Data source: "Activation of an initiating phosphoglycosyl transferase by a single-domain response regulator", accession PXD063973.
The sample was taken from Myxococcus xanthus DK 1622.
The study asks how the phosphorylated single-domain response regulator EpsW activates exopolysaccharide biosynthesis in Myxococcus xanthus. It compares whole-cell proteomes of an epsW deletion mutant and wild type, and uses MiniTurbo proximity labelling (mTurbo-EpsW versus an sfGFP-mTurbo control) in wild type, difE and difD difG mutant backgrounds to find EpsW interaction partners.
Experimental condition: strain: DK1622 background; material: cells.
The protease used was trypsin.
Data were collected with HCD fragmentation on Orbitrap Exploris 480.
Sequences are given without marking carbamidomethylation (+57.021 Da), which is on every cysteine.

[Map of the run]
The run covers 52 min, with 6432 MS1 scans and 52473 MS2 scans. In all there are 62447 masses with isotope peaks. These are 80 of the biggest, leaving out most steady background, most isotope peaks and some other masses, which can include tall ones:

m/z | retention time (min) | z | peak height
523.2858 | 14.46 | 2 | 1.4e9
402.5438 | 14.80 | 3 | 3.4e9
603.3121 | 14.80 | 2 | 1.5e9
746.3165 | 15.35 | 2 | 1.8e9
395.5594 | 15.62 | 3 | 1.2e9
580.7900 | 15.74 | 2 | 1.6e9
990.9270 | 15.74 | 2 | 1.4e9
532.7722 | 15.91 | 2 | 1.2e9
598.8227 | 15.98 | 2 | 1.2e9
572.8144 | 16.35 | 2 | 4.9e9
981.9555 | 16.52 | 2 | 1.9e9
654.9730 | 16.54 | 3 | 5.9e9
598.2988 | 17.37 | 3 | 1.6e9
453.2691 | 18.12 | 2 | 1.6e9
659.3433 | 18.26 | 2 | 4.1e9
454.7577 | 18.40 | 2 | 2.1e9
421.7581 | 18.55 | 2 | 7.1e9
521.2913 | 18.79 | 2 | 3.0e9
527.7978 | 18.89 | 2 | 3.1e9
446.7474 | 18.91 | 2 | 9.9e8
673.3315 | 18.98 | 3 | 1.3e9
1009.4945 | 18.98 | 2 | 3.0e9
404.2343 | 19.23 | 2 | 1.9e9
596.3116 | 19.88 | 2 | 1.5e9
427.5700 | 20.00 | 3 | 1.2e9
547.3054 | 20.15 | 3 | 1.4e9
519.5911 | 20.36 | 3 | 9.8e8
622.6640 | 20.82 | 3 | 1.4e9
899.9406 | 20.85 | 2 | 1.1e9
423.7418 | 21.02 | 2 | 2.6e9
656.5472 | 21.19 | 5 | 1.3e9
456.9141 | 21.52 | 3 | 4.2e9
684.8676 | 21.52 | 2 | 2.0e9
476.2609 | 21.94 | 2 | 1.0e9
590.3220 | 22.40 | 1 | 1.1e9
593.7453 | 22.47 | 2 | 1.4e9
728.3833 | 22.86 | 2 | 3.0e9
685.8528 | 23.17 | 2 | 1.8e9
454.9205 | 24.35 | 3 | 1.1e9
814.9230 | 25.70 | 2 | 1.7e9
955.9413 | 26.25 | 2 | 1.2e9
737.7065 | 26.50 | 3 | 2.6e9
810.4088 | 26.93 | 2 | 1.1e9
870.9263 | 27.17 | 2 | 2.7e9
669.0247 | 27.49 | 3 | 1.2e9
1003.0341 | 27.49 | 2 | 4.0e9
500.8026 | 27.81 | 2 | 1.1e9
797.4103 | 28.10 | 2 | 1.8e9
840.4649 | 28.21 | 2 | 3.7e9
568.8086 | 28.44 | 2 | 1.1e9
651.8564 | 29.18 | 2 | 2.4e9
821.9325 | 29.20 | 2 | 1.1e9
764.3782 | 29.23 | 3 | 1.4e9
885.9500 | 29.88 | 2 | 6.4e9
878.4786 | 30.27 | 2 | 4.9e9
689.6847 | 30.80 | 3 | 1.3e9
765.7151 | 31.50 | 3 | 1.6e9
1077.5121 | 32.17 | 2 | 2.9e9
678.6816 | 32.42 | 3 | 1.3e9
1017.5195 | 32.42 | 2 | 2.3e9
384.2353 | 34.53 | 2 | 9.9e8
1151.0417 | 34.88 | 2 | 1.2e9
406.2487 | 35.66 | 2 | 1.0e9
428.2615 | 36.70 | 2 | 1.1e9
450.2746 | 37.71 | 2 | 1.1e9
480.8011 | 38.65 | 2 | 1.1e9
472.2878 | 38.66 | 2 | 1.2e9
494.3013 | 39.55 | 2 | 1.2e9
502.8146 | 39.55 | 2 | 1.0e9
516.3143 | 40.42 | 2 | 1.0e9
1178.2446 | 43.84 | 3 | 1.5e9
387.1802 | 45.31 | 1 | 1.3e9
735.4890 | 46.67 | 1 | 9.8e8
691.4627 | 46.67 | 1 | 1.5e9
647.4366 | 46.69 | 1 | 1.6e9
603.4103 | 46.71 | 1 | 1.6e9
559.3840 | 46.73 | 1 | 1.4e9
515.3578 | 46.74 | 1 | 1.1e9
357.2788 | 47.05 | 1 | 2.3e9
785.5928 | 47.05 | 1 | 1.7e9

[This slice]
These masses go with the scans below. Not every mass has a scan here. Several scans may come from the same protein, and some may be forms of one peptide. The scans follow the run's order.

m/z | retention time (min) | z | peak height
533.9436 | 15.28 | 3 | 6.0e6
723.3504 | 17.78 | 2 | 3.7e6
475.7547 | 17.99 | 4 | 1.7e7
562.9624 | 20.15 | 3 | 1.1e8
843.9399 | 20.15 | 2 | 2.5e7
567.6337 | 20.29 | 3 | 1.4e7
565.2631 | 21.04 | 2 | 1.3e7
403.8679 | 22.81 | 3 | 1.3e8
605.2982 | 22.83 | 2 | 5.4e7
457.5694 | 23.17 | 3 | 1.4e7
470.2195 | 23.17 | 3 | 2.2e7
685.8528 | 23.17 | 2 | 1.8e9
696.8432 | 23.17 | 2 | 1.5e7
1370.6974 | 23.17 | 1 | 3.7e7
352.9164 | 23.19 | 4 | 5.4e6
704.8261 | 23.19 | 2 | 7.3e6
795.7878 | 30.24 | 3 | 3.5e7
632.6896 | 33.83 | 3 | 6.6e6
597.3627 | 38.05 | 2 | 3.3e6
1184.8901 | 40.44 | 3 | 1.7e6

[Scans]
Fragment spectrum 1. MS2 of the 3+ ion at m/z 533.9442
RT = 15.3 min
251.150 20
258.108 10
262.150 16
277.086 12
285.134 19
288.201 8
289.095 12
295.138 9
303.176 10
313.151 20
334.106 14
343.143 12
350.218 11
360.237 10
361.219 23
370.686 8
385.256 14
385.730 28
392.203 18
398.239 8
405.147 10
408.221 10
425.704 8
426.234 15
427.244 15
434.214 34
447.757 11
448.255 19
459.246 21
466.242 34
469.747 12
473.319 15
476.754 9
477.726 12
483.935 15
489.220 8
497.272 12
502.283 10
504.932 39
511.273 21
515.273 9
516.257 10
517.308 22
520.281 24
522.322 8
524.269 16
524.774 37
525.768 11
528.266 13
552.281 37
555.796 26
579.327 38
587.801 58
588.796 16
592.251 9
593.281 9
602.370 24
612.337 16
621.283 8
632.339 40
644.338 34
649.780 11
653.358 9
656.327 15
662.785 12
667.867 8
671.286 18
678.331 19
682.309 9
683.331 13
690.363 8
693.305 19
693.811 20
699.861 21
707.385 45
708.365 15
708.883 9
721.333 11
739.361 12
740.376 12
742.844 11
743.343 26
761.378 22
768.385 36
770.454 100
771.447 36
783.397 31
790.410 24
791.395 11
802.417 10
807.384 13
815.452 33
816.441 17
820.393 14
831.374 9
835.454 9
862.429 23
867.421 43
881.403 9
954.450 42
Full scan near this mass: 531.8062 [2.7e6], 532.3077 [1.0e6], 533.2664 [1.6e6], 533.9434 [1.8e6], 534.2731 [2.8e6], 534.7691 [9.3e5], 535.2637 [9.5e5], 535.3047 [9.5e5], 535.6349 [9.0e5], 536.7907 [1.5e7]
Leading candidate: SPQLAGEM(ox)PAELKGR (99%)
Protein: Phosphoribosyl transferase domain protein (MXAN_1075, Q1DDD8)
Peak labels:
- 258.108: AGE internal
- 295.138: b3-H2O
- 313.151: b3
- 334.106: GEM(ox) internal
- 360.237: y3
- 385.730: y7^2+
- 398.239: a4
- 405.147: AGEM(ox) internal
- 408.221: b4-H2O
- 426.234: b4
- 459.246: y8^2+
- 473.319: y4
- 497.272: b5
- 504.932: y14^3+
- 520.281: y10-CH4SO^2+
- 528.266: p-NH3^3+
- 552.281: y10^2+
- 555.796: y11-CH4SO^2+
- 587.801: y11^2+
- 602.370: y5
- 612.337: y12-CH4SO^2+
- 644.338: y12^2+
- 683.331: b7
- 699.861: y13-NH3^2+
- 708.365: y13^2+
- 770.454: y7

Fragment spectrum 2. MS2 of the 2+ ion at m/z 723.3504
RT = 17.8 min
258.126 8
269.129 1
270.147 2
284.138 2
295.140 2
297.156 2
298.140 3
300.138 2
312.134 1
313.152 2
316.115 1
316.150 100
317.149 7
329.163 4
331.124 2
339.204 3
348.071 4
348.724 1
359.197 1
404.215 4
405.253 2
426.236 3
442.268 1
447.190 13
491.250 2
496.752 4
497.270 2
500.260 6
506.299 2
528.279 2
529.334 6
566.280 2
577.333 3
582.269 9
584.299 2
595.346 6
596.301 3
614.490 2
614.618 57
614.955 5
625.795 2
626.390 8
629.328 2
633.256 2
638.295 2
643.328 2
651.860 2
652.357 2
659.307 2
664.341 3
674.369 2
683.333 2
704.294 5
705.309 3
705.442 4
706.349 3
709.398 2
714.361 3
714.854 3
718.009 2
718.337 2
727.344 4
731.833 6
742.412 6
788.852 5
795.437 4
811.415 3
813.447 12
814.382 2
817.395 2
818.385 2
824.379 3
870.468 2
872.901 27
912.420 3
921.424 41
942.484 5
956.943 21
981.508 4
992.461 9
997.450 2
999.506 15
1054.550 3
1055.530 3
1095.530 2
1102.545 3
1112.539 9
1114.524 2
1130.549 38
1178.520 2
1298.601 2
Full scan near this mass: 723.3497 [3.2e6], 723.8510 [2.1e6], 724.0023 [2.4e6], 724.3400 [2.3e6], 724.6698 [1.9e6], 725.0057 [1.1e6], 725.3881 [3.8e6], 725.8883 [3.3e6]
Leading candidate: TSKSPQLAGEMPAE (99%)
Protein: Phosphoribosyl transferase domain protein (MXAN_1075, Q1DDD8)
Peak labels:
- 295.140: SPQ-H2O internal
- 298.140: y3-H2O
- 300.138: MPA internal
- 313.152: SPQ internal
- 316.150: y3
- 339.204: PQL internal
- 404.215: b4
- 426.236: SPQL internal
- 447.190: y4
- 491.250: b10-H2O^2+
- 500.260: b10^2+
- 596.301: PQLAGE internal
- 629.328: b6
- 633.256: y6
- 704.294: y7
- 742.412: b7
- 795.437: b8-H2O
- 813.447: b8
- 870.468: b9
- 981.508: b10-H2O
- 999.506: b10
- 1112.539: b11-H2O
- 1130.549: b11

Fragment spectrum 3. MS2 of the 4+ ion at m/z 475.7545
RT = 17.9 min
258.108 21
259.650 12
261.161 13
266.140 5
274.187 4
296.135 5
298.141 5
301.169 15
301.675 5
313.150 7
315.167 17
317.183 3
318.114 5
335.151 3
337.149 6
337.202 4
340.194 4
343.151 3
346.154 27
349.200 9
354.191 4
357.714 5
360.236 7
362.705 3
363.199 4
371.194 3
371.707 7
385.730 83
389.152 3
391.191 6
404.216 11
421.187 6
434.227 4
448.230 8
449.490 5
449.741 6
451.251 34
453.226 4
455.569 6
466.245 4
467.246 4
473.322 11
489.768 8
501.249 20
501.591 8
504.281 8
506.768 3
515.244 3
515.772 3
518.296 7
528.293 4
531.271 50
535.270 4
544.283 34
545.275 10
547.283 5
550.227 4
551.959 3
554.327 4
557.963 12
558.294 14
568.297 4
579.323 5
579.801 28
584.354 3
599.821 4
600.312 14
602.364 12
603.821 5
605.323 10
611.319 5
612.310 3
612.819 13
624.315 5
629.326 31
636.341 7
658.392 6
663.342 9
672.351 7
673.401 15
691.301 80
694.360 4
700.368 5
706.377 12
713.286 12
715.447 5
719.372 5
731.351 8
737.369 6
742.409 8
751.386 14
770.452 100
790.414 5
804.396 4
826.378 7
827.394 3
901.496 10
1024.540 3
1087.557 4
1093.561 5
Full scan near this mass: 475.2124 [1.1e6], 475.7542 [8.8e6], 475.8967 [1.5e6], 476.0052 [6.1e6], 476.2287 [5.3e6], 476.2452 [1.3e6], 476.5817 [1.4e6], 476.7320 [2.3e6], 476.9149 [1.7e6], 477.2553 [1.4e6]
Against scan 2, the neutral mass is about 454.30 Da heavier. The peaks in common include scan 2's b4, b6 and b7. Moved by the same mass: scan 2's y3 to 770.452 (y7 here), y4 to 901.496 (y8 here), y6 to 1087.557 (y10 here).
Leading candidate: TSKSPQLAGEMPAELKGR (99%)
Protein: Phosphoribosyl transferase domain protein (MXAN_1075, Q1DDD8)
Peak labels:
- 258.108: AGE internal
- 298.141: PAE internal
- 301.169: y8^3+
- 313.150: SPQ internal
- 315.167: b6^2+
- 317.183: b3
- 318.114: GEM internal
- 337.202: y6^2+
- 360.236: y3
- 362.705: b7-H2O^2+
- 363.199: b7-NH3^2+
- 371.194: LAGE internal
- 371.707: b7^2+
- 385.730: y7^2+
- 389.152: AGEM internal
- 404.216: b4
- 451.251: y8^2+
- 467.246: y13^3+
- 473.322: y4
- 506.768: y9-H2O^2+
- 515.772: y9^2+
- 544.283: y10^2+
- 579.801: y11^2+
- 584.354: y5-H2O
- 602.364: y5
- 611.319: b6-H2O
- 629.326: b6
- 636.341: y12^2+
- 673.401: y6
- 700.368: y13^2+
- 742.409: b7
- 770.452: y7
- 901.496: y8
- 1087.557: y10

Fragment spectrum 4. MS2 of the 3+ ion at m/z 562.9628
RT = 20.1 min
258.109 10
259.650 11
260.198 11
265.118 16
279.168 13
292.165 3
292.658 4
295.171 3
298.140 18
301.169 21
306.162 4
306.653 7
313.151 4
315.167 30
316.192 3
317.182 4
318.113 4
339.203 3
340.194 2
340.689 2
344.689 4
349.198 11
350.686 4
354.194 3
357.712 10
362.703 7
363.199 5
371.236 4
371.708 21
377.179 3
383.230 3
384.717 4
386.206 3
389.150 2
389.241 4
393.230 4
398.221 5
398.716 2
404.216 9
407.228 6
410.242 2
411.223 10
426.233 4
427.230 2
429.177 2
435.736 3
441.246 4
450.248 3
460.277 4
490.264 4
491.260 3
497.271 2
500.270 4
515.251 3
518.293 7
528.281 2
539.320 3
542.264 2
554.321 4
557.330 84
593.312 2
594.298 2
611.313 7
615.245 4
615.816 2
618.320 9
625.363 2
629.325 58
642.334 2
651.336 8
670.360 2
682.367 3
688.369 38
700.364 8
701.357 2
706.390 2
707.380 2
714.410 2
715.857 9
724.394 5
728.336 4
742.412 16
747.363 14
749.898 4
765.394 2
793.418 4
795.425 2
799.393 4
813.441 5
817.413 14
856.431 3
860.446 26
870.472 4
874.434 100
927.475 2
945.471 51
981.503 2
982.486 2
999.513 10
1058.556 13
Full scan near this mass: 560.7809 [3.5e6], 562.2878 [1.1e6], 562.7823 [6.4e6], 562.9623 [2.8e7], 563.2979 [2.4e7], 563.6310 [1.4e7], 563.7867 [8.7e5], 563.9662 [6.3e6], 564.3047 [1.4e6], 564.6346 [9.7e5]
Compared with scan 3, this peptide measures about 213.12 Da lighter. Shared peaks include scan 3's b3, b4, b6, b6^2+, b7 and b7^2+. Moved by the same mass, divided by the ion's charge: that scan's y4 to 260.198 (y2 here), y5 to 389.241 (y3 here), y6 to 460.277 (y4 here), y7 to 557.330 (y5 here), y7^2+ to 279.168 (y5^2+ here).
Leading candidate: TSKSPQLAGEMPAELK (99%)
Protein: Phosphoribosyl transferase domain protein (MXAN_1075, Q1DDD8)
Peak labels:
- 258.109: AGE internal
- 260.198: y2
- 279.168: y5^2+
- 298.140: PAE internal
- 306.162: b6-H2O^2+
- 306.653: b6-NH3^2+
- 313.151: SPQ internal
- 315.167: b6^2+
- 317.182: b3
- 318.113: GEM internal
- 339.203: PQL internal
- 344.689: y6^2+
- 362.703: b7-H2O^2+
- 363.199: b7-NH3^2+
- 371.708: b7^2+
- 386.206: b4-H2O
- 389.150: AGEM internal
- 389.241: y3
- 398.221: b8-H2O^2+
- 398.716: b8-NH3^2+
- 404.216: b4
- 407.228: b8^2+
- 410.242: PQLA internal
- 411.223: PAEL internal
- 426.233: SPQL internal
- 427.230: b9-NH3^2+
- 435.736: b9^2+
- 441.246: KSPQ internal
- 460.277: y4
- 500.270: y14^3+
- 539.320: y5-H2O
- 557.330: y5
- 611.313: b6-H2O
- 629.325: b6
- 642.334: y12^2+
- 670.360: y6-H2O
- 688.369: y6
- 714.410: a7
- 724.394: b7-H2O
- 742.412: b7
- 749.898: y14^2+
- 793.418: y15^2+
- 813.441: b8
- 817.413: y7
- 856.431: y8-H2O
- 870.472: b9
- 874.434: y8
- 945.471: y9
- 981.503: b10-H2O
- 982.486: b10-NH3
- 999.513: b10
- 1058.556: y10

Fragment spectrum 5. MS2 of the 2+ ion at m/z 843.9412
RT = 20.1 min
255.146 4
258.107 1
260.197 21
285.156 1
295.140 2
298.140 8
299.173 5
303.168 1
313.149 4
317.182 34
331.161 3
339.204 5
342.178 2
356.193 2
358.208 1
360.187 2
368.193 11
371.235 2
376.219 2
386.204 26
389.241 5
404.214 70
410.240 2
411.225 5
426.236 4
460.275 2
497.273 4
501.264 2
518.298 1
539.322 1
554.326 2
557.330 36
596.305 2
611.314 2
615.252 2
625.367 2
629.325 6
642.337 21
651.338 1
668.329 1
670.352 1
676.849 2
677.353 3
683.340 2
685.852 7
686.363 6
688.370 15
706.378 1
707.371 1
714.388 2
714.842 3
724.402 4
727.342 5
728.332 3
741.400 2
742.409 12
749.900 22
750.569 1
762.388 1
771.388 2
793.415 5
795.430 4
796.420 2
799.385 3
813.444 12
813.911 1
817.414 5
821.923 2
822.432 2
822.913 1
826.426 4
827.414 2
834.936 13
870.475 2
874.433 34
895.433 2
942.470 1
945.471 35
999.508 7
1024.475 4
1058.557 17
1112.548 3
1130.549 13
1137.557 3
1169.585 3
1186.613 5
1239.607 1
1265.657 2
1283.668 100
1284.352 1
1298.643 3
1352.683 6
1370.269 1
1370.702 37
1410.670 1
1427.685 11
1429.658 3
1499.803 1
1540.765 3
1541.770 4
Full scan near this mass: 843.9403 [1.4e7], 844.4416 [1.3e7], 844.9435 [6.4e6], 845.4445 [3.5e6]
The same neutral mass as scan 4, at another charge and at about the same time. The peaks in common include scan 4's y6, y7, y8, y9, y10, y12^2+, y14^2+ and y15^2+.
Leading candidate: TSKSPQLAGEMPAELK (99%)
Protein: Phosphoribosyl transferase domain protein (MXAN_1075, Q1DDD8)
Peak labels:
- 258.107: AGE internal
- 260.197: y2
- 285.156: SKS-H2O internal
- 295.140: SPQ-H2O internal
- 298.140: PAE internal
- 299.173: b3-H2O
- 303.168: SKS internal
- 313.149: SPQ internal
- 317.182: b3
- 339.204: PQL internal
- 376.219: a4
- 386.204: b4-H2O
- 389.241: y3
- 404.214: b4
- 410.240: PQLA internal
- 411.225: PAEL internal
- 426.236: SPQL internal
- 460.275: y4
- 501.264: b5
- 539.322: y5-H2O
- 557.330: y5
- 596.305: PQLAGE internal
- 611.314: b6-H2O
- 629.325: b6
- 642.337: y12^2+
- 670.352: y6-H2O
- 676.849: y13-H2O^2+
- 685.852: y13^2+
- 688.370: y6
- 724.402: b7-H2O
- 742.409: b7
- 749.900: y14^2+
- 793.415: y15^2+
- 795.430: b8-H2O
- 796.420: b8-NH3
- 813.444: b8
- 817.414: y7
- 834.936: p-H2O^2+
- 870.475: b9
- 874.433: y8
- 945.471: y9
- 999.508: b10
- 1058.557: y10
- 1112.548: b11-H2O
- 1130.549: b11
- 1169.585: y11-NH3
- 1186.613: y11
- 1265.657: y12-H2O
- 1283.668: y12
- 1298.643: b13
- 1352.683: y13-H2O
- 1370.702: y13
- 1410.670: b14-NH3
- 1427.685: b14
- 1540.765: b15
- 1541.770: b15 isotope

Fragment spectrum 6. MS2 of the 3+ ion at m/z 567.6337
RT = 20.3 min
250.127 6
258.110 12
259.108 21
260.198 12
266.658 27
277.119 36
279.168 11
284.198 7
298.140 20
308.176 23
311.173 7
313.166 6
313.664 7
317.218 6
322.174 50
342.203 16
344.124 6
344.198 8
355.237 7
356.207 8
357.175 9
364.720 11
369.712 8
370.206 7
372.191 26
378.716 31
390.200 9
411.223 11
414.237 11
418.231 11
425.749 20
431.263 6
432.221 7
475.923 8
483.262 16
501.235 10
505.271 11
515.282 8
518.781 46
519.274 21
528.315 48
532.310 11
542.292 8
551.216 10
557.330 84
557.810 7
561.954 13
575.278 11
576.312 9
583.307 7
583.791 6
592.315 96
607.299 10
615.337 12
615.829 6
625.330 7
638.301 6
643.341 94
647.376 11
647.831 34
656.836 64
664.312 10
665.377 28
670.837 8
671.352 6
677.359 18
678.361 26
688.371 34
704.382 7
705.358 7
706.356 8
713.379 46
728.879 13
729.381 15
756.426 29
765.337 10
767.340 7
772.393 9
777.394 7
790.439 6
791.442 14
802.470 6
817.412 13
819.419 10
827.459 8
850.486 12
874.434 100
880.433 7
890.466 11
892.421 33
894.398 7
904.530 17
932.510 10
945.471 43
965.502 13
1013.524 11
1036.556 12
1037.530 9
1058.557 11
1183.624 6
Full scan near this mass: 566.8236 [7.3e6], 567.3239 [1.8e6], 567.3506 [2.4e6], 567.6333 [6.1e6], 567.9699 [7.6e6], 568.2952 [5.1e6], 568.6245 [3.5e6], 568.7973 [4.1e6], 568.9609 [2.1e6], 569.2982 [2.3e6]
Leading candidate: TSKTPQLAGEMPAELK (99%)
Protein: a variant or close relative of Phosphoribosyl transferase domain protein (MXAN_1075, Q1DDD8)
Peak labels:
- 258.110: AGE internal
- 260.198: y2
- 279.168: y5^2+
- 298.140: PAE internal
- 313.166: b6-H2O^2+
- 313.664: b6-NH3^2+
- 322.174: b6^2+
- 369.712: b7-H2O^2+
- 370.206: b7-NH3^2+
- 378.716: b7^2+
- 411.223: PAEL internal
- 414.237: b8^2+
- 418.231: b4
- 515.282: b5
- 557.330: y5
- 561.954: p-NH3^3+
- 625.330: b6-H2O
- 643.341: b6
- 647.831: b13-H2O^2+
- 656.836: b13^2+
- 688.371: y6
- 756.426: b7
- 817.412: y7
- 827.459: b8
- 874.434: y8
- 945.471: y9
- 1013.524: b10
- 1058.557: y10
Probable co-eluting peptide: EFLEFADGKHPNVAK, 3+, precursor 567.96. Ions: b2 277.119, y3 317.218, b3 390.200, y4 431.263, y5 528.315, y6 665.377, y8 850.486, y10 1036.556, y11 1183.624

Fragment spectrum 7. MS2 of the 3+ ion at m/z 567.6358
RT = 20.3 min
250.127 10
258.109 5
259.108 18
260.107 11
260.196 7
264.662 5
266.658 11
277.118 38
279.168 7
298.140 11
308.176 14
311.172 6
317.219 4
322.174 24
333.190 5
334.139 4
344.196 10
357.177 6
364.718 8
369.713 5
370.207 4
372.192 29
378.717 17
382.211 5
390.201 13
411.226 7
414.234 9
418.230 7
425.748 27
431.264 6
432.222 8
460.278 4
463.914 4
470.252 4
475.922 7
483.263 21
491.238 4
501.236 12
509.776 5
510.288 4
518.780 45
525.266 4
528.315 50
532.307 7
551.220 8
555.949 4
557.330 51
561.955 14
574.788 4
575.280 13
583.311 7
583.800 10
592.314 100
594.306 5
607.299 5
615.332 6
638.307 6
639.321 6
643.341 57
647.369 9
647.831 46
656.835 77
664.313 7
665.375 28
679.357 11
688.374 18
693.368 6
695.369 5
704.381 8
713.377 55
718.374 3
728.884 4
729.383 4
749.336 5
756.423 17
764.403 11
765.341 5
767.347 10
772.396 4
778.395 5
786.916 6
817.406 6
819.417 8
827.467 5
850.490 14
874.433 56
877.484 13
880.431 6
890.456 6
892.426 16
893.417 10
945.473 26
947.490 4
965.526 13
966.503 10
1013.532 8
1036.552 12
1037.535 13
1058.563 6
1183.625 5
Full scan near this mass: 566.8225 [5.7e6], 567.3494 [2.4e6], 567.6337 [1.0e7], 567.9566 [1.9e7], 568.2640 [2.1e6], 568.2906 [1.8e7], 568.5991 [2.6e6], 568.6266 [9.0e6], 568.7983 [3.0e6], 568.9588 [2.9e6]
The same precursor as scan 6 and at about the same time. Shared peaks include scan 6's y2, y5, y5^2+, y6, y7, y8, y9 and y10.
Leading candidate: TSKTPQLAGEMPAELK (99%)
Protein: a variant or close relative of Phosphoribosyl transferase domain protein (MXAN_1075, Q1DDD8)
Peak labels:
- 258.109: AGE internal
- 260.196: y2
- 279.168: y5^2+
- 298.140: PAE internal
- 322.174: b6^2+
- 369.713: b7-H2O^2+
- 370.207: b7-NH3^2+
- 378.717: b7^2+
- 411.226: PAEL internal
- 414.234: b8^2+
- 418.230: b4
- 460.278: y4
- 557.330: y5
- 561.955: p-NH3^3+
- 643.341: b6
- 647.831: b13-H2O^2+
- 656.835: b13^2+
- 688.374: y6
- 756.423: b7
- 817.406: y7
- 827.467: b8
- 874.433: y8
- 945.473: y9
- 1013.532: b10
- 1058.563: y10
Probable co-eluting peptide: EFLEFADGKHPNVAK, 3+, precursor 567.96. Ions: b2 277.118, y3 317.219, b3 390.201, y4 431.264, y5 528.315, y6 665.375, y8 850.490, y10 1036.552, y11 1183.625

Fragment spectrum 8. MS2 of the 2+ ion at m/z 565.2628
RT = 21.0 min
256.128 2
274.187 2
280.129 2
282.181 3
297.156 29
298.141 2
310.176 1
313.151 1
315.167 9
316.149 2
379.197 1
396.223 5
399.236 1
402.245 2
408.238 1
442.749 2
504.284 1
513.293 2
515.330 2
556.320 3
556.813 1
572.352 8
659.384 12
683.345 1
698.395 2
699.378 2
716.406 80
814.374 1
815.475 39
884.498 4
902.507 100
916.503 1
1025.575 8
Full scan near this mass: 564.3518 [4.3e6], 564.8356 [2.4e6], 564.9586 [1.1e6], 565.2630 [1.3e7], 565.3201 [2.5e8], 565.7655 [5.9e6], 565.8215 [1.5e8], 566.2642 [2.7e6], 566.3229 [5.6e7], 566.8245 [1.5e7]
Compared with scan 2, this peptide measures about 316.18 Da lighter. Recurring here: scan 2's y3. Shifted by that mass: that scan's b6 to 313.151 (b3 here), b10 to 683.345 (b7 here), b11 to 814.374 (b8 here).
Leading candidate: SPQLAGEMPAE (55%) or other (45%)
Protein: Phosphoribosyl transferase domain protein (MXAN_1075, Q1DDD8), if the peptide is right
Peak labels:
- 298.141: y3-H2O
- 313.151: b3
- 316.149: y3
- 683.345: b7
- 814.374: b8

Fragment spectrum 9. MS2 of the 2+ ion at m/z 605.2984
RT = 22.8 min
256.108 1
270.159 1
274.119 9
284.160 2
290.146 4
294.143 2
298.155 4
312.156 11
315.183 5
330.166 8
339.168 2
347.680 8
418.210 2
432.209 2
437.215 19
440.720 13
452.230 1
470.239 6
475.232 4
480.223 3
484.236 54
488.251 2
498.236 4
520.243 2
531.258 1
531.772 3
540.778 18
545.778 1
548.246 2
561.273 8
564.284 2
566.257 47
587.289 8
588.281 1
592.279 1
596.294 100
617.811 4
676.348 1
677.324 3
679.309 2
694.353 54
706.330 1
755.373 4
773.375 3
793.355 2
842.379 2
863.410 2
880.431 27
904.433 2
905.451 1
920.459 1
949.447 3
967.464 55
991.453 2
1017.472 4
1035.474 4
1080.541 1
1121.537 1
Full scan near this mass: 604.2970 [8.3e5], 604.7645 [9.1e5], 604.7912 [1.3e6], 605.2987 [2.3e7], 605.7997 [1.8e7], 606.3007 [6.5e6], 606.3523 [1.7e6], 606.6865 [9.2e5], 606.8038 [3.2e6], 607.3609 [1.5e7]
Leading candidate: ELSWKEFDR (99%)
Protein: Phosphoribosyl transferase domain protein (MXAN_1075, Q1DDD8)
Peak labels:
- 256.108: SW-H2O internal
- 274.119: SW internal
- 290.146: y2
- 312.156: b3-H2O
- 315.183: WK internal
- 330.166: b3
- 339.168: y5-NH3^2+
- 347.680: y5^2+
- 432.209: y6-NH3^2+
- 437.215: y3
- 440.720: y6^2+
- 475.232: y7-H2O^2+
- 484.236: y7^2+
- 498.236: b4-H2O
- 520.243: KEFD internal
- 531.258: SWKE internal
- 531.772: y8-H2O^2+
- 540.778: y8^2+
- 548.246: y4-H2O
- 566.257: y4
- 596.294: p-H2O^2+
- 676.348: y5-H2O
- 677.324: y5-NH3
- 694.353: y5
- 755.373: b6-H2O
- 863.410: y6-NH3
- 880.431: y6
- 920.459: b7
- 949.447: y7-H2O
- 967.464: y7
- 1017.472: b8-H2O
- 1035.474: b8
- 1080.541: y8

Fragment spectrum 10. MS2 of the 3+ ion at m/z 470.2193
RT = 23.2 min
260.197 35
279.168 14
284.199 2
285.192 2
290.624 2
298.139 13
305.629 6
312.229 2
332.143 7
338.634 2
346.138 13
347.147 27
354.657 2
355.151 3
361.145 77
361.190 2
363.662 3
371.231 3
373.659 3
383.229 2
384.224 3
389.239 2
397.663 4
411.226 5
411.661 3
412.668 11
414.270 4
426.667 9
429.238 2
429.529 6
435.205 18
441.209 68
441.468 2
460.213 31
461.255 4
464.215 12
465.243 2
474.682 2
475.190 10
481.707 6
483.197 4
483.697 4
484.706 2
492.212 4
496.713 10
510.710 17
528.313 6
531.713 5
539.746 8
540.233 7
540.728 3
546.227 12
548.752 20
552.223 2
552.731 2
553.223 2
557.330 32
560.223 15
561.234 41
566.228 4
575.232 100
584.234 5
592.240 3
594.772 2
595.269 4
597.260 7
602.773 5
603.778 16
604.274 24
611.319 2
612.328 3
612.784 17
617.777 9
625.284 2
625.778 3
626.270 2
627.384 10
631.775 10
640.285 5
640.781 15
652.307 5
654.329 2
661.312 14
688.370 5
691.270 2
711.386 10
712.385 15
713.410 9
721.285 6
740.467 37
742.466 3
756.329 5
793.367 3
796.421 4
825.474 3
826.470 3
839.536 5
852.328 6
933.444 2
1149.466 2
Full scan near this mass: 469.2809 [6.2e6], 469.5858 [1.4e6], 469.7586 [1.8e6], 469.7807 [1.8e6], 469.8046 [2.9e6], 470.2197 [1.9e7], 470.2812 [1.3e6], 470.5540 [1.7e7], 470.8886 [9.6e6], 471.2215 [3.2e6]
Relative to scan 4, this peptide measures about 278.23 Da lighter. The peaks in common include scan 4's y2, y3, y5, y5^2+ and y6. Moved by the same mass: scan 4's b10 to 721.285 (b7 here).
Leading candidate: SPQLAGEMPAELK plus a calcium ion in place of two protons (+37.947 Da), site not determined (90%)
Protein: Phosphoribosyl transferase domain protein (MXAN_1075, Q1DDD8)
Peak labels:
- 260.197: y2
- 279.168: y5^2+
- 298.139: PAE internal
- 371.231: y3-H2O
- 389.239: y3
- 411.226: PAEL internal
- 441.209: y12^3+
- 464.215: p-H2O^3+
- 483.697: y9-NH3^2+
- 492.212: y9^2+
- 539.746: y10-H2O^2+
- 548.752: y10^2+
- 557.330: y5
- 603.778: y11-H2O^2+
- 604.274: y11-NH3^2+
- 612.784: y11^2+
- 652.307: y12-H2O^2+
- 661.312: y12^2+
- 688.370: y6
- 721.285: b7
- 852.328: b8
- 1149.466: b11

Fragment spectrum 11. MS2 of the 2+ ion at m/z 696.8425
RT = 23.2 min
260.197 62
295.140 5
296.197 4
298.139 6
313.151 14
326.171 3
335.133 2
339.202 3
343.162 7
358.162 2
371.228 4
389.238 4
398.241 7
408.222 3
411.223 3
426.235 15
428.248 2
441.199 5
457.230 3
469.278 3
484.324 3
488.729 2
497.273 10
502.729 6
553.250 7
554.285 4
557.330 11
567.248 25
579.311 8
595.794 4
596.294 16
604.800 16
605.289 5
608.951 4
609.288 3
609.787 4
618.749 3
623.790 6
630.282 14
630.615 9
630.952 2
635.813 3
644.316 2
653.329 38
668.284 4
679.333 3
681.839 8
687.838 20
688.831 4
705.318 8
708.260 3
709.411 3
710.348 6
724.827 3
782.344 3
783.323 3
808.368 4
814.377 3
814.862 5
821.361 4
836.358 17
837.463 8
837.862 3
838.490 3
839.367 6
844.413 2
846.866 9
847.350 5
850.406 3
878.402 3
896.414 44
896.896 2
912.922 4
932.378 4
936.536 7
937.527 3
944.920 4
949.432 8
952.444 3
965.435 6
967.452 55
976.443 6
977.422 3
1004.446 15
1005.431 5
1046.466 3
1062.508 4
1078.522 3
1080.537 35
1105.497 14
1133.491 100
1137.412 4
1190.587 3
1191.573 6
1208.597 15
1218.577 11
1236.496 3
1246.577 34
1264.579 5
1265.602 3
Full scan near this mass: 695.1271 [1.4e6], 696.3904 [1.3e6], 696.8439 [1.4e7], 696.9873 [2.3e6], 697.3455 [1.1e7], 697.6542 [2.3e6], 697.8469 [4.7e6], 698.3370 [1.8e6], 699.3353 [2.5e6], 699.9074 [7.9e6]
Against scan 10, this peptide measures about 15.97 Da lighter. The peaks in common include scan 10's y2, y3 and y5. Moved by the same mass, divided by the ion's charge: scan 10's b7 to 705.318, b8 to 836.358, b11 to 1133.491, y11^2+ to 604.800, y12^2+ to 653.329.
Leading candidate: SPQLAGEMPAELK plus a sodium ion in place of a proton (+21.982 Da), site not determined (90%)
Protein: Phosphoribosyl transferase domain protein (MXAN_1075, Q1DDD8)
Peak labels:
- 260.197: y2
- 295.140: b3-H2O
- 298.139: PAE internal
- 313.151: b3
- 339.202: PQL internal
- 371.228: y3-H2O
- 389.238: y3
- 398.241: a4
- 408.222: b4-H2O
- 411.223: PAEL internal
- 426.235: b4
- 469.278: a5
- 497.273: b5
- 557.330: y5
- 595.794: y11-H2O^2+
- 596.294: y11-NH3^2+
- 604.800: y11^2+
- 644.316: y12-H2O^2+
- 653.329: y12^2+
- 687.838: p-H2O^2+
- 705.318: b7
- 808.368: a8
- 836.358: b8
- 878.402: y8-H2O
- 896.414: y8
- 967.452: y9
- 1004.446: b10
- 1080.537: y10
- 1105.497: a11
- 1133.491: b11
- 1190.587: y11-H2O
- 1191.573: y11-NH3
- 1208.597: y11
- 1218.577: a12
- 1246.577: b12

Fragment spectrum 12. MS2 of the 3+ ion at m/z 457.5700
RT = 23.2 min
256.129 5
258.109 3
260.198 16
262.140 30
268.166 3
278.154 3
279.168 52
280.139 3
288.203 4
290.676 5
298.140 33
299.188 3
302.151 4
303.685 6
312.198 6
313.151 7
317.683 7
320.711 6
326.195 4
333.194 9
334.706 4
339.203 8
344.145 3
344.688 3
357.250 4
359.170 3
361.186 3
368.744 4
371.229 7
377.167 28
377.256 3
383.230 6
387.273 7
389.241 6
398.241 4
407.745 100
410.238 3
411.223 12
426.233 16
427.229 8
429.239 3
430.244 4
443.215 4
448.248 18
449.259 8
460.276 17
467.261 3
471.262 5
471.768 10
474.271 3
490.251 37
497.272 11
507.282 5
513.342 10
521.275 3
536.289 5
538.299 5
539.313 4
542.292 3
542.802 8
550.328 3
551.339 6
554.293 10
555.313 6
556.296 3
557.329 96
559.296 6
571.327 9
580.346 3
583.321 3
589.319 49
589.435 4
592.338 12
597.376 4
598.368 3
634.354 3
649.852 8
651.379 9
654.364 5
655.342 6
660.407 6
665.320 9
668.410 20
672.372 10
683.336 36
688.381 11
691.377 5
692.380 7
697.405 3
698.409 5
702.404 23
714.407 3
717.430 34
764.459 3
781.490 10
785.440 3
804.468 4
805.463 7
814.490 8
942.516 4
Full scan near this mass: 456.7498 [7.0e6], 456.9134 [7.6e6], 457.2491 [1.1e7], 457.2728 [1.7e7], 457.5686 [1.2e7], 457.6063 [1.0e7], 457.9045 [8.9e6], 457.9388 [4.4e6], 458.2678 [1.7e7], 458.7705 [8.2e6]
Against scan 11, this peptide measures about 21.98 Da lighter. Recurring here: that scan's b3, b4, b5, y2, y3 and y5. Moved by the same mass: scan 11's b7 to 683.336.
Leading candidate: SPQLAGEMPAELK (99%)
Protein: Phosphoribosyl transferase domain protein (MXAN_1075, Q1DDD8)
Peak labels:
- 258.109: AGE internal
- 260.198: y2
- 279.168: y5^2+
- 298.140: PAE internal
- 313.151: b3
- 339.203: PQL internal
- 344.688: y6^2+
- 371.229: y3-H2O
- 389.241: y3
- 398.241: a4
- 410.238: PQLA internal
- 411.223: PAEL internal
- 426.233: b4
- 460.276: y4
- 467.261: PQLAG internal
- 497.272: b5
- 536.289: b6-H2O
- 539.313: y5-H2O
- 554.293: b6
- 557.329: y5
- 655.342: a7
- 665.320: b7-H2O
- 683.336: b7
Probable co-eluting peptide: LKLQNALVIDDK, 3+, precursor 457.27. Ions: y2 262.140, y3 377.167, y4 490.251, y5 589.319, b5 597.376, b6 668.410, y6 702.404, b7 781.490

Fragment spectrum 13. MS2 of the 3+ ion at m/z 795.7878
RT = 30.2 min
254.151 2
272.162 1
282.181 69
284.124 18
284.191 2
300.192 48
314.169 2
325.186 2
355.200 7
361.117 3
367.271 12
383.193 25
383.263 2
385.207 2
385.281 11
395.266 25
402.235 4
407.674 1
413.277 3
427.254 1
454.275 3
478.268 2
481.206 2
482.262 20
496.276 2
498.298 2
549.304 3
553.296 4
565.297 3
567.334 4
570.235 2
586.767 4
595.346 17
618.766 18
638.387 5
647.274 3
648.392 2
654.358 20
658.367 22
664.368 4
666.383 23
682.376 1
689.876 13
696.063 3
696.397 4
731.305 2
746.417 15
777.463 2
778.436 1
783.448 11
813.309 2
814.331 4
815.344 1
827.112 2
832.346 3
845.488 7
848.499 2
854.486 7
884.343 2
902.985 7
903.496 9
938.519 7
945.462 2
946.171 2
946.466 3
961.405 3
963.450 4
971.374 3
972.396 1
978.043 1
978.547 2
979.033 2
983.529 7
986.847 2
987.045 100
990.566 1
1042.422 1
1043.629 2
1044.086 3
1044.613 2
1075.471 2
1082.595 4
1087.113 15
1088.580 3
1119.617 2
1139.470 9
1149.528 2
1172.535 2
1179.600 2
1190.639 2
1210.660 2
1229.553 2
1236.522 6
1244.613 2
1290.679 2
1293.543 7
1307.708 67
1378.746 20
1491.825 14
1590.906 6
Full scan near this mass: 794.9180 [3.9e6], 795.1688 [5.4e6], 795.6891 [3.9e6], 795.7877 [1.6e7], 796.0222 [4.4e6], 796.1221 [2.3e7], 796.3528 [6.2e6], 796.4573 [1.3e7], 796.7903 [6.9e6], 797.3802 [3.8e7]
Leading candidate: LVSIPADVVLAPQVEAPRQPTGK (99%)
Protein: Phosphoribosyl transferase domain protein (MXAN_1075, Q1DDD8)
Peak labels:
- 282.181: b3-H2O
- 284.124: PAD internal
- 300.192: b3
- 314.169: DVV internal
- 325.186: PQV internal
- 383.193: PADV internal
- 383.263: VVLA internal
- 385.207: y4-NH3
- 385.281: a4
- 395.266: b4-H2O
- 402.235: y4
- 413.277: b4
- 427.254: DVVL internal
- 482.262: PADVV internal
- 595.346: PADVVL internal
- 654.358: y12^2+
- 689.876: y13^2+
- 696.063: y20^3+
- 696.397: b7
- 746.417: y14^2+
- 783.448: y7
- 845.488: y16^2+
- 854.486: y8
- 938.519: y18^2+
- 978.043: y19-H2O^2+
- 978.547: y19-H2O^2+ isotope
- 983.529: y9
- 987.045: y19^2+
- 1082.595: y10
- 1087.113: y21^2+
- 1210.660: y11
- 1290.679: y12-NH3
- 1307.708: y12
- 1378.746: y13
- 1491.825: y14
- 1590.906: y15
Probable co-eluting peptide: ACEAEGLTFIGPPASAM(ox)DSMGEK, 3+, precursor 795.68. Ions: b3 361.117, b7 731.305, y7 813.309, b8 832.346, y10 1042.422, y11 1139.470, b11 1149.528, y12 1236.522, y13 1293.543

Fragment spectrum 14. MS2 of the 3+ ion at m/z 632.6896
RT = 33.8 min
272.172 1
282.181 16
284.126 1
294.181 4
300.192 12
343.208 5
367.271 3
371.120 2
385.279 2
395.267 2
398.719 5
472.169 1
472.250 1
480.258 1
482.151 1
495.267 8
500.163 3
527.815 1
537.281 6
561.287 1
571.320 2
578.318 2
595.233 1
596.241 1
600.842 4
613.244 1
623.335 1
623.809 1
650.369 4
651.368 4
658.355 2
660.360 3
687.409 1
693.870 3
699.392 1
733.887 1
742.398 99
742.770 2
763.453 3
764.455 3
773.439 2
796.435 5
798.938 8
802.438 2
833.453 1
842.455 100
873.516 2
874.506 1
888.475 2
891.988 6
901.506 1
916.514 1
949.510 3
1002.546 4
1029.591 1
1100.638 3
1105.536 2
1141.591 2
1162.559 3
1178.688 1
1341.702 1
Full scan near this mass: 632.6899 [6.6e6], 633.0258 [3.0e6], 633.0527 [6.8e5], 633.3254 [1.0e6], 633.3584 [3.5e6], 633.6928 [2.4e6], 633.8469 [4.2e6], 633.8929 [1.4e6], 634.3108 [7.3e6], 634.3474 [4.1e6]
Relative to scan 13, this peptide measures about 489.29 Da lighter. The peaks in common include that scan's b3. Moved by the same mass, divided by the ion's charge: that scan's y18^2+ to 693.870 (y13^2+ here), y19^2+ to 742.398 (y14^2+ here), y21^2+ to 842.455 (y16^2+ here).
Leading candidate: LVSIPADVVLAPQVEAPR + a sodium ion in place of a proton (+21.982 Da) (site open) (90%)
Protein: Phosphoribosyl transferase domain protein (MXAN_1075, Q1DDD8)
Peak labels:
- 272.172: y2
- 282.181: b3-H2O
- 300.192: b3
- 343.208: y3
- 395.267: b4-H2O
- 398.719: y7^2+
- 472.250: y4
- 571.320: y5
- 658.355: y12^2+
- 693.870: y13^2+
- 733.887: y14-NH3^2+
- 742.398: y14^2+
- 796.435: y7
- 798.938: y15^2+
- 833.453: y16-H2O^2+
- 842.455: y16^2+
- 891.988: y17^2+
- 916.514: b9
- 1029.591: b10
- 1100.638: b11
- 1178.688: y11

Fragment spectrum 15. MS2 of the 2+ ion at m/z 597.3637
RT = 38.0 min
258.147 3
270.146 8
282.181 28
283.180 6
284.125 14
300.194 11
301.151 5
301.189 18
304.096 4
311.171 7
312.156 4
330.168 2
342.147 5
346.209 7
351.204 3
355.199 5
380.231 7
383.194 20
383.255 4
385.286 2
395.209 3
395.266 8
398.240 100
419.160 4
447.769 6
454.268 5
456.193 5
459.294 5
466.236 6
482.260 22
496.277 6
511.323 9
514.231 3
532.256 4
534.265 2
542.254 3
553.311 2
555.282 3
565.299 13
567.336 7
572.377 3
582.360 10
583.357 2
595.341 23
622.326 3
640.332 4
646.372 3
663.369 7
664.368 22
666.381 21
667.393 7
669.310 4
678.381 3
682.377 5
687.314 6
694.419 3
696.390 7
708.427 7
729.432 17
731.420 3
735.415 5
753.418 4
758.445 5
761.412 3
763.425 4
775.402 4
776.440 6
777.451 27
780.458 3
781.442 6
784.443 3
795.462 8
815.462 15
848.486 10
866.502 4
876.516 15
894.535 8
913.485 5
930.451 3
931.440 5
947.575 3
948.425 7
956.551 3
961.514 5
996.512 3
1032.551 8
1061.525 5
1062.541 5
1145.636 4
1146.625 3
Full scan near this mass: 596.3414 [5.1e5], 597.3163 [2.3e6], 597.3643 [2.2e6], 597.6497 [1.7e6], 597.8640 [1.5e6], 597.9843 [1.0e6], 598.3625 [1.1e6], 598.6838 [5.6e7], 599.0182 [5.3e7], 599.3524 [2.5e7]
Leading candidate: LVSIPADVVLAP (75%) or other (25%)
Protein: Phosphoribosyl transferase domain protein (MXAN_1075, Q1DDD8), if the peptide is right
Peak labels:
- 282.181: b3-H2O
- 284.125: PAD internal
- 300.194: b3
- 383.194: PADV internal
- 395.266: b4-H2O
- 482.260: PADVV internal
- 595.341: y6-H2O
- 666.381: y7-H2O
- 678.381: b7-H2O
- 696.390: b7
- 763.425: y8-H2O
- 777.451: b8-H2O
- 781.442: y8
- 795.462: b8
- 876.516: b9-H2O
- 894.535: b9

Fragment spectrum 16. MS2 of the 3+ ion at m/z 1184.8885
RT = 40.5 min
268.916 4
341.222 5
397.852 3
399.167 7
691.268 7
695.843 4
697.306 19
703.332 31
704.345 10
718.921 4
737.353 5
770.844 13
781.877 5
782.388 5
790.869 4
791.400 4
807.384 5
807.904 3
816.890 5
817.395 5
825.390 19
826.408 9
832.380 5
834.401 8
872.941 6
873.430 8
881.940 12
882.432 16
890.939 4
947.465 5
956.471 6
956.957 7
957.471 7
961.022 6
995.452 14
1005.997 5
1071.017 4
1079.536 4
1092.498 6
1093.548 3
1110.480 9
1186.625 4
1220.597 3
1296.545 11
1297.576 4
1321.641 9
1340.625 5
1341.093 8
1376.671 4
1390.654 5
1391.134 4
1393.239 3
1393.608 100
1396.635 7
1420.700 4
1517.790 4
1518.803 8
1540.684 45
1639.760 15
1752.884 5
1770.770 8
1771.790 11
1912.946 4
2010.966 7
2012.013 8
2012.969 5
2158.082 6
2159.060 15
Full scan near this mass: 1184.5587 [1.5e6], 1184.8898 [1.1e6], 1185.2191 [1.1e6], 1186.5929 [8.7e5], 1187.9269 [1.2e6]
Leading candidate: TKPGGFSPDYSALSSASLM(ox)VFPWDYEPSTGDAR (85%) or other (15%)
Protein: a variant or close relative of Phosphoribosyl transferase domain protein (MXAN_1075, Q1DDD8)
Peak labels:
- 399.167: PWD internal
- 695.843: b14-H2O^2+
- 697.306: y12^2+
- 703.332: y7
- 770.844: y13^2+
- 832.380: y8
- 995.452: y9
- 1110.480: y10
- 1296.545: y11
- 1321.641: b13
- 1390.654: b14-H2O
- 1391.134: y25^2+
- 1393.608: y12
- 1540.684: y13
- 1639.760: y14
- 2012.969: b20

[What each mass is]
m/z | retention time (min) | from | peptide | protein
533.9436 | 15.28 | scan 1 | SPQLAGEM(ox)PAELKGR | Phosphoribosyl transferase domain protein (Q1DDD8)
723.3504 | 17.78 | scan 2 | TSKSPQLAGEMPAE | Phosphoribosyl transferase domain protein (Q1DDD8)
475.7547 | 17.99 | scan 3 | TSKSPQLAGEMPAELKGR | Phosphoribosyl transferase domain protein (Q1DDD8)
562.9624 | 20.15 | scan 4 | TSKSPQLAGEMPAELK | Phosphoribosyl transferase domain protein (Q1DDD8)
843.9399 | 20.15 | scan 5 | TSKSPQLAGEMPAELK | Phosphoribosyl transferase domain protein (Q1DDD8)
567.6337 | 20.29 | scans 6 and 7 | TSKTPQLAGEMPAELK | a variant or close relative of Phosphoribosyl transferase domain protein (Q1DDD8)
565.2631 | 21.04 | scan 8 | SPQLAGEMPAE (uncertain) | Phosphoribosyl transferase domain protein (Q1DDD8), if the peptide is right
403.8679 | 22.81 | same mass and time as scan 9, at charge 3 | ELSWKEFDR | Phosphoribosyl transferase domain protein (Q1DDD8)
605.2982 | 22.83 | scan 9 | ELSWKEFDR | Phosphoribosyl transferase domain protein (Q1DDD8)
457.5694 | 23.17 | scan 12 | SPQLAGEMPAELK | Phosphoribosyl transferase domain protein (Q1DDD8)
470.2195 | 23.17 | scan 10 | SPQLAGEMPAELK plus a calcium ion in place of two protons (+37.947 Da), site not determined | Phosphoribosyl transferase domain protein (Q1DDD8)
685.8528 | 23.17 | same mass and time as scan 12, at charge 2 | SPQLAGEMPAELK | Phosphoribosyl transferase domain protein (Q1DDD8)
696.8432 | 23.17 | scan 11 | SPQLAGEMPAELK with a sodium ion in place of a proton (+21.982 Da); the site is not settled | Phosphoribosyl transferase domain protein (Q1DDD8)
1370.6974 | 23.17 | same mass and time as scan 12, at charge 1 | SPQLAGEMPAELK | Phosphoribosyl transferase domain protein (Q1DDD8)
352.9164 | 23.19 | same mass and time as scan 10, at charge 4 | SPQLAGEMPAELK with a calcium ion in place of two protons (+37.947 Da); the site is not settled | Phosphoribosyl transferase domain protein (Q1DDD8)
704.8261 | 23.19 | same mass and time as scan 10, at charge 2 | SPQLAGEMPAELK plus a calcium ion in place of two protons (+37.947 Da), site not determined | Phosphoribosyl transferase domain protein (Q1DDD8)
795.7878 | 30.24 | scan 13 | LVSIPADVVLAPQVEAPRQPTGK | Phosphoribosyl transferase domain protein (Q1DDD8)
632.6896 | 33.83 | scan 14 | LVSIPADVVLAPQVEAPR, carrying a sodium ion in place of a proton (+21.982 Da) at an undetermined site | Phosphoribosyl transferase domain protein (Q1DDD8)
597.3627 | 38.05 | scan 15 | LVSIPADVVLAP (uncertain) | Phosphoribosyl transferase domain protein (Q1DDD8), if the peptide is right
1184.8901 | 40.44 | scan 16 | TKPGGFSPDYSALSSASLM(ox)VFPWDYEPSTGDAR | a variant or close relative of Phosphoribosyl transferase domain protein (Q1DDD8)

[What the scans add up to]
- Scans 1, 2, 3, 4, 5, 6, 7, 9, 10, 11, 12, 13, 14 and 16: 10 peptides of Phosphoribosyl transferase domain protein (MXAN_1075, Q1DDD8) or of its close relatives. Scans 8 and 15 may belong here too.